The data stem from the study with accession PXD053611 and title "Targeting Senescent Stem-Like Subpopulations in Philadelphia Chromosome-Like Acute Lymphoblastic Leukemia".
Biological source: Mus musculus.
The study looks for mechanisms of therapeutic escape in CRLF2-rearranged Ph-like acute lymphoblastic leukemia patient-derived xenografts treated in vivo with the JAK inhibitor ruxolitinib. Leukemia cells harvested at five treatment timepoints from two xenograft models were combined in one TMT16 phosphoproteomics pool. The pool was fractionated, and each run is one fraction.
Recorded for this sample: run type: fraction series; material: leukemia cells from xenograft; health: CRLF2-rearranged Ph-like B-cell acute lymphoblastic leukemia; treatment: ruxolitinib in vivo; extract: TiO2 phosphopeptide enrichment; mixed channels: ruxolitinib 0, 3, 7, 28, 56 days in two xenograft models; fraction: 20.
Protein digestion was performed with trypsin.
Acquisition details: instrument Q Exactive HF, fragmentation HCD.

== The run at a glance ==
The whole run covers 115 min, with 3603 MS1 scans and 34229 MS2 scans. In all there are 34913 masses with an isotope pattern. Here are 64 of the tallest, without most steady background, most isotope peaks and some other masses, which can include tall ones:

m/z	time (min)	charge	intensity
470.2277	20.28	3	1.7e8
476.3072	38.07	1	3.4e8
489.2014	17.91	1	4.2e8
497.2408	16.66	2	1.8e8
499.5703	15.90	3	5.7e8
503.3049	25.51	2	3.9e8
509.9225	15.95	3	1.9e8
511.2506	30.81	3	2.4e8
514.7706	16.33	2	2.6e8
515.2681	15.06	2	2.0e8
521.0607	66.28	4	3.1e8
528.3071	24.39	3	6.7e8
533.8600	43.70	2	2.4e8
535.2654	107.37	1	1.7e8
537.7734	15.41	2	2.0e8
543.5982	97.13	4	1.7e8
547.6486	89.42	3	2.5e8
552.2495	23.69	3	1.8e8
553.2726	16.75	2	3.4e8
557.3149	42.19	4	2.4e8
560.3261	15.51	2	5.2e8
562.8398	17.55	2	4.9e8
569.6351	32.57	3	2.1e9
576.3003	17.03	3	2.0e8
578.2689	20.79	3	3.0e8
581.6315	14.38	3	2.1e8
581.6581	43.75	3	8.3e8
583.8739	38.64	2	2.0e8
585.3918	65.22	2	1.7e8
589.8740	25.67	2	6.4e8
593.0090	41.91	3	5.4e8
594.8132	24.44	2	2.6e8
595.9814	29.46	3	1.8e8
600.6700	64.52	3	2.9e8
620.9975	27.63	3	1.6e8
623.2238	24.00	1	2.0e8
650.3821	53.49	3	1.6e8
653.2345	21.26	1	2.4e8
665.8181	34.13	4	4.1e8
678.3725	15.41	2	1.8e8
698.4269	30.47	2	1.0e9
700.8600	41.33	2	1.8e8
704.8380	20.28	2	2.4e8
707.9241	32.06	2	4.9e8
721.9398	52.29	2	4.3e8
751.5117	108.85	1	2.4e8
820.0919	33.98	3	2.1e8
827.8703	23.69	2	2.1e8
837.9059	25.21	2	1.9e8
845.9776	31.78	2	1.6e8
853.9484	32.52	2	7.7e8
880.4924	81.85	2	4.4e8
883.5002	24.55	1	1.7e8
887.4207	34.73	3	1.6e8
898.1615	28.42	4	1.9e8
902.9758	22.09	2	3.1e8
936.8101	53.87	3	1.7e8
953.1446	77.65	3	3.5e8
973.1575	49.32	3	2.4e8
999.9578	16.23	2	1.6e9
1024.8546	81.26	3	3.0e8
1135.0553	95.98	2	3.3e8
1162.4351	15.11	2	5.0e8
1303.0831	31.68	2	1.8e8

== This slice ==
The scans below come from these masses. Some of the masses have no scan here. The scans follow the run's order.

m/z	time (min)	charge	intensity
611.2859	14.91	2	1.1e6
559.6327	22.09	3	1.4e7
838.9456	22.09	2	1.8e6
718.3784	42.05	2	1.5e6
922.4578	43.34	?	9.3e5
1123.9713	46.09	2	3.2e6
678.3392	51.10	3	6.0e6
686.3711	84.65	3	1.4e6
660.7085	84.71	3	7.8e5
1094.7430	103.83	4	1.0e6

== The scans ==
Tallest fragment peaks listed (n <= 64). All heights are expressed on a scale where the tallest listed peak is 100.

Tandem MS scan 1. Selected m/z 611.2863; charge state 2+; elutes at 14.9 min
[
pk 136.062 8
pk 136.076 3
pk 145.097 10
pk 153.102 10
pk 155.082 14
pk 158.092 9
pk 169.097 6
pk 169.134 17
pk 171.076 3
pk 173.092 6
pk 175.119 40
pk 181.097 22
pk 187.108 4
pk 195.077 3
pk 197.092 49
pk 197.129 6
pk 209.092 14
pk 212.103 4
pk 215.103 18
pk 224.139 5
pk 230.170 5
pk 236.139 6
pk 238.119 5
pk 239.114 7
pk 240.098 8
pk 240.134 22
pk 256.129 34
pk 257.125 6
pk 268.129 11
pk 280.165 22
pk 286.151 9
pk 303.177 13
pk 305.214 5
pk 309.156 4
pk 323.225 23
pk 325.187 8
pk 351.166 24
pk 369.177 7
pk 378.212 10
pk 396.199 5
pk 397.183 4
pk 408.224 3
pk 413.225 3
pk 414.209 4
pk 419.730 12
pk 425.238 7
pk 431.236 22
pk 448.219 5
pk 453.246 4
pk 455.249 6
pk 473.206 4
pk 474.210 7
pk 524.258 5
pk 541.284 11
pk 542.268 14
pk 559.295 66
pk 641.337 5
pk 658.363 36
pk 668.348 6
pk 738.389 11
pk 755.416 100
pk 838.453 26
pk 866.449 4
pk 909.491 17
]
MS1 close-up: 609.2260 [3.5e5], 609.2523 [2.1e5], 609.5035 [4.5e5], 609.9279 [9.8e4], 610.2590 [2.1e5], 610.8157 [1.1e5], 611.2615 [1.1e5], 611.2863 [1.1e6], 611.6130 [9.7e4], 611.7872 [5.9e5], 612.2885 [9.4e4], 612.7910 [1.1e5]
Interpretation: (+42.01)-ATAT(+79.97)PVQQQR, confident, 99%
Peak identities:
- y_6, 755.416
- y_4, 559.295
- b_2-H2O, 197.092
- y_1, 175.119
- y_5, 658.363
- y_7-H3PO4, 838.453
- y_3, 431.236
- b_2, 215.103
- y_8-H3PO4, 909.491
- internal PV-CO, 169.134
- internal TA-H2O, 155.082
- y_4-NH3, 542.268
- y_2, 303.177
- y_7-H3PO4 2+, 419.730
- y_6-NH3, 738.389
- b_3-H2O, 268.129
- y_4-H2O, 541.284
- internal TA-CO, 145.097
- y_6 2+, 378.212
- y_2-NH3, 286.151
- y_1-NH3, 158.092
- internal PVQ, 325.187
- b_4-H3PO4, 369.177
- internal PV, 197.129
- internal QQ, 257.125
- y_8-H3PO4 2+, 455.249
- internal TA, 173.092
- y_5-NH3, 641.337
- y_3-NH3, 414.209
- internal PVQQ, 453.246
- a_2, 187.108
- y_3-H2O, 413.225

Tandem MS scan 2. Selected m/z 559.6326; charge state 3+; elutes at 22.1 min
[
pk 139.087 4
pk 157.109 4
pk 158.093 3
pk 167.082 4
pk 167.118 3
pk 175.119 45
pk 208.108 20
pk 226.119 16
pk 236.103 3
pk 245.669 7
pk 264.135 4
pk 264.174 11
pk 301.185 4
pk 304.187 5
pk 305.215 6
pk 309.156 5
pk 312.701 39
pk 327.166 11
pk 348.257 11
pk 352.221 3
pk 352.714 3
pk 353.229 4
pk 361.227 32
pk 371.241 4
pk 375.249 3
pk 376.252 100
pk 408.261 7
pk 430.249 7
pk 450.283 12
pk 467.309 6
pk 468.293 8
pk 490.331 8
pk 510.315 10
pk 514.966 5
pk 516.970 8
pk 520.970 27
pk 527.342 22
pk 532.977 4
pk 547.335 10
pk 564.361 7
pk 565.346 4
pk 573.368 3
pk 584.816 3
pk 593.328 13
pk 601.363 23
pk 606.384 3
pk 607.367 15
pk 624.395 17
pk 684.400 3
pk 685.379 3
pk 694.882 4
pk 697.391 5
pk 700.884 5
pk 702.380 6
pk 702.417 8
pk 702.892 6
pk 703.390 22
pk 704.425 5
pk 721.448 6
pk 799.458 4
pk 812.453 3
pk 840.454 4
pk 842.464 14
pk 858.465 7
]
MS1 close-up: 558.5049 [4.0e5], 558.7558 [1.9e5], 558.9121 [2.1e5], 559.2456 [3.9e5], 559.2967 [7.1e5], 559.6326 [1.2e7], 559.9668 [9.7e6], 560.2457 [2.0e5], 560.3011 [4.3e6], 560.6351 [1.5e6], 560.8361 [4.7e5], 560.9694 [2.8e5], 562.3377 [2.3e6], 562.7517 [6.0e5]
Interpretation: (+304.21)-APQTSS(+79.97)PPPVRR, probable, 85% / (+304.21)-APQTS(+79.97)SPPPVRR, unlikely, 10%
Peak identities under the best match:
- b_1, 376.252
- y_1, 175.119
- y_5 2+, 312.701
- y_6 2+, 361.227
- b_3, 601.363
- y_4, 527.342
- y_5, 624.395
- internal PQ, 226.119
- y_5-NH3, 607.367
- internal PPVR, 450.283
- a_1, 348.257
- internal PQT, 327.166
- y_4 2+, 264.174
- internal PPPVR, 547.335
- y_4-NH3, 510.315
- b_4, 702.417
- b_6-H3PO4, 858.465
- y_6, 721.448
- whole tag, 305.215
- internal PQT-H2O, 309.156
- y_6-NH3, 704.425
- y_5-NH3 2+, 304.187
- internal PVR, 353.229
- y_1-H2O, 157.109
- y_6-NH3 2+, 352.714
- b_4-NH3, 685.379
- b_4-H2O, 684.400
- a_3, 573.368
- y_1-NH3, 158.093

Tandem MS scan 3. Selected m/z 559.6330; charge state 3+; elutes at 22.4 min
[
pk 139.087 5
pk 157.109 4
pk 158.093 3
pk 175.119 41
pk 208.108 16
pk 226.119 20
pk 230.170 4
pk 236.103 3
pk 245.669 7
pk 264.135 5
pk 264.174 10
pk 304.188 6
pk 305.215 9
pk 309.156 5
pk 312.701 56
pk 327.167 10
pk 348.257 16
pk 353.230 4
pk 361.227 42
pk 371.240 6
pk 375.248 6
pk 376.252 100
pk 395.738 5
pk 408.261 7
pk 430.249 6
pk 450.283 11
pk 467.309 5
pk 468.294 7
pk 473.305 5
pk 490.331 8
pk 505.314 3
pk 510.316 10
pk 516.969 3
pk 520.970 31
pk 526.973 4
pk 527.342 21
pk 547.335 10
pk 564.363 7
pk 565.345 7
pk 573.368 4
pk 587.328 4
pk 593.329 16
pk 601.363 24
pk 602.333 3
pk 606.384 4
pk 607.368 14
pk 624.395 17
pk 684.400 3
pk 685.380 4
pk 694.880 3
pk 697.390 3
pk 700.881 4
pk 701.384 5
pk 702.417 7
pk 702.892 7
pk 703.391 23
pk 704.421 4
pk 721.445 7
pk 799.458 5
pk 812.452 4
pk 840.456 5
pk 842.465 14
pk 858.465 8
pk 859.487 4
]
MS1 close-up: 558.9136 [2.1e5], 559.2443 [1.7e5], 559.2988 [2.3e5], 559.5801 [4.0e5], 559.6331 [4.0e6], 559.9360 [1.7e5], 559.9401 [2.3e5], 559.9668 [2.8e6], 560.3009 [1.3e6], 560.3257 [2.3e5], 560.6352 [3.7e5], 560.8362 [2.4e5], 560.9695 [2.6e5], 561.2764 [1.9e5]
Same precursor as scan 2 and at about the same time. Shared peaks include scan 2's b_4, y_1, y_4, y_4 2+, y_5, y_5 2+, y_6 and y_6 2+.
Interpretation: (+304.21)-APQTSS(+79.97)PPPVRR, confident, 98%
Peak identities:
- b_1, 376.252
- y_5 2+, 312.701
- y_6 2+, 361.227
- y_1, 175.119
- b_3, 601.363
- y_4, 527.342
- internal PQ, 226.119
- y_5, 624.395
- a_1, 348.257
- y_5-NH3, 607.368
- internal PPVR, 450.283
- y_4 2+, 264.174
- internal PPPVR, 547.335
- internal PQT, 327.167
- y_4-NH3, 510.316
- whole tag, 305.215
- b_6-H3PO4, 858.465
- b_4, 702.417
- y_6, 721.445
- y_5-NH3 2+, 304.188
- internal PQT-H2O, 309.156
- y_7-H3PO4 2+, 395.738
- b_2, 473.305
- precursor-H3PO4 3+, 526.973
- y_1-H2O, 157.109
- a_3, 573.368
- b_4-NH3, 685.380
- internal PVR, 353.230
- y_6-NH3, 704.421
- y_1-NH3, 158.093
- b_4-H2O, 684.400
- y_11-H3PO4 2+, 602.333

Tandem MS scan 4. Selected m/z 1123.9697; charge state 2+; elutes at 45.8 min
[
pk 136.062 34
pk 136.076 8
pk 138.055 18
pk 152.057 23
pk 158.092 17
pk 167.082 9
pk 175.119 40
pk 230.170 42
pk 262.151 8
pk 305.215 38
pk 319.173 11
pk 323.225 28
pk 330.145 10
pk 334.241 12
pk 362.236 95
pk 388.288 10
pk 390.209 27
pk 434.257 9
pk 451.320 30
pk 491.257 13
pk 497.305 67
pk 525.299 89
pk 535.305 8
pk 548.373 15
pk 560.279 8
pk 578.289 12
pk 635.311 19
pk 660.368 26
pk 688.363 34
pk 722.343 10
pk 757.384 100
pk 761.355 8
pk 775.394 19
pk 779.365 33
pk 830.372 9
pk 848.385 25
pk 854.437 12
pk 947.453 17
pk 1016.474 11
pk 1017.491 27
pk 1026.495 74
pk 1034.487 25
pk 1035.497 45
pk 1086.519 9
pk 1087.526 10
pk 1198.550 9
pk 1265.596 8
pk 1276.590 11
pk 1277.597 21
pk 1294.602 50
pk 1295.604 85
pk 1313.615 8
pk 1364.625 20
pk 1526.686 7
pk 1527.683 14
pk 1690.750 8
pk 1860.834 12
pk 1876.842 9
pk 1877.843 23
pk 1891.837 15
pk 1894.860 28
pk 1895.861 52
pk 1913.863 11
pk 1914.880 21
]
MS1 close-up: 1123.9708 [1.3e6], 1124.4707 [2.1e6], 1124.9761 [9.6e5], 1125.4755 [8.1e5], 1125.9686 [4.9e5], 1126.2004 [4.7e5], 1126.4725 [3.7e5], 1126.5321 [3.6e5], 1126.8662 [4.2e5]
Interpretation: (+304.21)-GYYS(+79.97)PYSVS(+79.97)GSGSTAGSR, probable, 95%
Peak identities:
- b_4-H3PO4, 757.384
- b_1, 362.236
- b_2, 525.299
- a_2, 497.305
- y_14-H3PO4, 1294.602
- y_1, 175.119
- whole tag, 305.215
- b_3, 688.363
- y_9, 779.365
- y_4, 390.209
- b_6-H3PO4, 1017.491
- a_3, 660.368
- y_12-H3PO4, 1034.487
- y_10-H3PO4, 848.385
- y_7, 635.311
- y_11-H3PO4, 947.453
- y_1-NH3, 158.092
- y_5, 491.257
- a_1, 334.241
- y_6, 578.289
- b_5-H3PO4, 854.437
- y_3, 319.173
- y_8, 722.343
- y_6-H2O, 560.279
- immonium Y, 136.076
- y_9-H2O, 761.355
- y_2, 262.151

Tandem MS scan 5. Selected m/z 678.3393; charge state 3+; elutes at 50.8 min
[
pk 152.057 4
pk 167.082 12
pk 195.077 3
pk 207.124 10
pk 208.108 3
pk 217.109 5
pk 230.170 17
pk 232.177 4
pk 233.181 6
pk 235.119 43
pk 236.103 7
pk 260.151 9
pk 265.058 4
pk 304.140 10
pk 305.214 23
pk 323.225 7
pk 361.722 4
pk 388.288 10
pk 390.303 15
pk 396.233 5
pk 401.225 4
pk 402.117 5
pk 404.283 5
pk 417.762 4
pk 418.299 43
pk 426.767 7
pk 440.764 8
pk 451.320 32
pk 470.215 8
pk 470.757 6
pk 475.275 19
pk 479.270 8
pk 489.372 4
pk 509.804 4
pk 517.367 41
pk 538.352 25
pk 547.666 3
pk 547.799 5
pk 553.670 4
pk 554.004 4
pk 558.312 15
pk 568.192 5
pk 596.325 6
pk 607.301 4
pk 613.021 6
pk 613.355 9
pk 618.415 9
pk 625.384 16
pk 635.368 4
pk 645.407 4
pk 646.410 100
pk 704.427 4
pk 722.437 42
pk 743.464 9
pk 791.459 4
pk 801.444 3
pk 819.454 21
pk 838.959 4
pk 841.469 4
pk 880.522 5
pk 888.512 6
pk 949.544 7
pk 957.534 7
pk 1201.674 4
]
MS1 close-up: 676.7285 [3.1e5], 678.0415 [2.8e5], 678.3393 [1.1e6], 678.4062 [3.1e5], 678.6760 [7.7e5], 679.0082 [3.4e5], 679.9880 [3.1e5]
Interpretation: (+304.21)-LVEPHS(+79.97)PS(+79.97)PSSK(+304.21), confident, 99%
Peak identities:
- b_3, 646.410
- b_1, 418.299
- internal PH, 235.119
- y_4, 722.437
- b_2, 517.367
- y_1, 451.320
- y_2, 538.352
- whole tag, 305.214
- b_6-H3PO4 2+, 475.275
- y_3, 625.384
- a_1, 390.303
- internal PH-CO, 207.124
- a_3, 618.415
- b_4, 743.464
- b_5 2+, 440.764
- b_6-H3PO4, 949.544
- y_6-H3PO4, 888.512
- y_5-H3PO4 2+, 396.233
- internal PHS(+79.97), 402.117
- b_5, 880.522
- internal S(+79.97)P, 265.058
- y_4-H2O, 704.427
- a_2, 489.372
- b_8-H3PO4 2+, 607.301
- y_5-H3PO4, 791.459
- y_4 2+, 361.722

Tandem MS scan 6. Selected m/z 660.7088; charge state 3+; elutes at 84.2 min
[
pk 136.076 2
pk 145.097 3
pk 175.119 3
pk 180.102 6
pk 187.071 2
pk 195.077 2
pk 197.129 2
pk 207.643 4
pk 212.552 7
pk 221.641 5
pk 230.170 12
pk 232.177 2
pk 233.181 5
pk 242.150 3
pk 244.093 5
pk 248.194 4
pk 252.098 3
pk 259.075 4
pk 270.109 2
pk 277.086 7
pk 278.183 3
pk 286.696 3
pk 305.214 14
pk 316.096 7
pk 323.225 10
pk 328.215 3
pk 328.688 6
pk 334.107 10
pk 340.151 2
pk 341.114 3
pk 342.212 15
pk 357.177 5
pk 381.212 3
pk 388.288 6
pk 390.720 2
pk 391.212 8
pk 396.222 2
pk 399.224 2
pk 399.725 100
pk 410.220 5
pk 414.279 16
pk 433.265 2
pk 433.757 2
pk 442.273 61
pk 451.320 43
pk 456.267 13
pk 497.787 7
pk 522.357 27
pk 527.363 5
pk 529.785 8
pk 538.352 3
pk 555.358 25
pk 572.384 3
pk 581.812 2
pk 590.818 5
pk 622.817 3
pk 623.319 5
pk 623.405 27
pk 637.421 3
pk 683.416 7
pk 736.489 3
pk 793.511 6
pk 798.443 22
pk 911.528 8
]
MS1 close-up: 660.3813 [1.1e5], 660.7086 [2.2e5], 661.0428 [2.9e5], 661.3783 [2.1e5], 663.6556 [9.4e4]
Interpretation: (+304.21)-HLQDLM(+15.99)EGLTAK(+304.21), confident, 99%
Peak identities:
- b_4 2+, 399.725
- b_1, 442.273
- y_1, 451.320
- y_3, 623.405
- y_2, 522.357
- b_2, 555.358
- b_4, 798.443
- a_1, 414.279
- b_3 2+, 342.212
- whole tag, 305.214
- b_5 2+, 456.267
- internal M(+15.99)EG, 334.107
- b_4-NH3 2+, 391.212
- b_6 2+, 529.785
- b_5, 911.528
- internal M(+15.99)EG-H2O, 316.096
- internal M(+15.99)E, 277.086
- b_3, 683.416
- y_5, 793.511
- internal QD, 244.093
- internal LQD, 357.177
- b_1 2+, 221.641
- a_2, 527.363
- internal M(+15.99)E-H2O, 259.075
- y_4, 736.489
- b_2 2+, 278.183
- internal LQ, 242.150
- b_8 2+, 622.817
- b_4-H2O 2+, 390.720
- internal EG, 187.071

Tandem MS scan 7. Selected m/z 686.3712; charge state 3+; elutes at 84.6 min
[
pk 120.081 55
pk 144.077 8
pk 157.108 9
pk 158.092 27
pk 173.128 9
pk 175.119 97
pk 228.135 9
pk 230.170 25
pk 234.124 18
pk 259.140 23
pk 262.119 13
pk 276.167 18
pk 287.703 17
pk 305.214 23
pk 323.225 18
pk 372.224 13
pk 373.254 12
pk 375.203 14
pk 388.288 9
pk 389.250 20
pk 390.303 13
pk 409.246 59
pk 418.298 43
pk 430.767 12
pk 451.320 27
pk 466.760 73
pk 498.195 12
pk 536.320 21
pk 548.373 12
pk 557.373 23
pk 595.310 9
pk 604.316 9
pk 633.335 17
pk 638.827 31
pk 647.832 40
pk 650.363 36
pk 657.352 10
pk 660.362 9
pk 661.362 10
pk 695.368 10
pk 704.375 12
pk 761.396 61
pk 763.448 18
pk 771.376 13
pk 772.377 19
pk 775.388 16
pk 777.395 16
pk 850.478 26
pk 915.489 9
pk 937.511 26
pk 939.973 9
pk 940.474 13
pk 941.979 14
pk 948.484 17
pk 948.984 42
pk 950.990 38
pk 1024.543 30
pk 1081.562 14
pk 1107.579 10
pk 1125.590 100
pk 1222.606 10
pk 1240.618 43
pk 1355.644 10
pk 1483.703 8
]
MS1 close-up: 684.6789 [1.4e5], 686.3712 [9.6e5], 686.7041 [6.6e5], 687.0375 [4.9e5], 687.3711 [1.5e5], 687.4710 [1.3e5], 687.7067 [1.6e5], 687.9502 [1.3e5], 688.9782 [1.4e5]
Interpretation: (+304.21)-IRQDDTSSSINFLTR, confident, 99%
Peak identities:
- y_10, 1125.590
- y_1, 175.119
- b_5 2+, 466.760
- b_11 2+, 761.396
- b_4 2+, 409.246
- immonium F, 120.081
- y_11, 1240.618
- b_1, 418.298
- b_9 2+, 647.832
- y_5, 650.363
- b_9-H2O 2+, 638.827
- y_9, 1024.543
- y_1-NH3, 158.092
- y_8, 937.511
- y_7, 850.478
- y_2-NH3, 259.140
- whole tag, 305.214
- b_2-NH3, 557.373
- y_4, 536.320
- y_3, 389.250
- y_6, 763.448
- y_2, 276.167
- internal NF-CO, 234.124
- y_5-NH3, 633.335
- b_2 2+, 287.703
- internal INF, 375.203
- a_1, 390.303
- internal NF, 262.119
- y_3-NH3, 372.224
- b_10 2+, 704.375
- y_11-H2O, 1222.606
- y_10-H2O, 1107.579
- y_12, 1355.644
- b_10-H2O 2+, 695.368
- internal IN, 228.135
- b_8 2+, 604.316
- b_5-NH3, 915.489
- y_1-H2O, 157.108
- b_8-H2O 2+, 595.310
- y_13, 1483.703

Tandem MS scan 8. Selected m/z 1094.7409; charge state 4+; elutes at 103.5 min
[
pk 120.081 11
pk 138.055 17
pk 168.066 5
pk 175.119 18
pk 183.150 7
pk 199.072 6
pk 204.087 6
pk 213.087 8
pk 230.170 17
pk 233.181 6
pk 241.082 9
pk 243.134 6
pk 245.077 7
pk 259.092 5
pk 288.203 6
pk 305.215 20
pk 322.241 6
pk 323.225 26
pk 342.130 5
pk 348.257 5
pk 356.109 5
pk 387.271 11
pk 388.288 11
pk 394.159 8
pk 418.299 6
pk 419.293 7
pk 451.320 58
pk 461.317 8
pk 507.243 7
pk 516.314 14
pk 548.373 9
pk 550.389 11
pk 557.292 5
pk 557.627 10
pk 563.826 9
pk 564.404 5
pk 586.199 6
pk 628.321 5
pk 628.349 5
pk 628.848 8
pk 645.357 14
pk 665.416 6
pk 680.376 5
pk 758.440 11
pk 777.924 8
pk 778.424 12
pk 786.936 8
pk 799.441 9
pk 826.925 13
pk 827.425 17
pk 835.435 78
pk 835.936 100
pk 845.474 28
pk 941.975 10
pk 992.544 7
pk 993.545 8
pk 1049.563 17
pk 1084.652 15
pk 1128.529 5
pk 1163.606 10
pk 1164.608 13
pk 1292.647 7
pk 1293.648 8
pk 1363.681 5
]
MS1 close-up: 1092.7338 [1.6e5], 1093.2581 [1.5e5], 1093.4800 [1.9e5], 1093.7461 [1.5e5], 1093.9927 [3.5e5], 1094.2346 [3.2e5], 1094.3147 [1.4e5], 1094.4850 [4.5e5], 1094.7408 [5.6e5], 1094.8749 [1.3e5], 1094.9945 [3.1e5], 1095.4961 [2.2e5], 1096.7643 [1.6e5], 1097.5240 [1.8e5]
Interpretation: no peptide assigned

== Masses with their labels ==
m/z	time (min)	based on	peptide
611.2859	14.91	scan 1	(+42.01)-ATAT(+79.97)PVQQQR
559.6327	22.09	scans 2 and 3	(+304.21)-APQTSS(+79.97)PPPVRR
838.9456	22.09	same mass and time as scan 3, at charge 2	(+304.21)-APQTSS(+79.97)PPPVRR
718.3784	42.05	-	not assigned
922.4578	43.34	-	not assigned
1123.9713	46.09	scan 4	(+304.21)-GYYS(+79.97)PYSVS(+79.97)GSGSTAGSR
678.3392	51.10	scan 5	(+304.21)-LVEPHS(+79.97)PS(+79.97)PSSK(+304.21)
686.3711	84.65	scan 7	(+304.21)-IRQDDTSSSINFLTR
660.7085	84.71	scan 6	(+304.21)-HLQDLM(+15.99)EGLTAK(+304.21)
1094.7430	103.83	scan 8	not assigned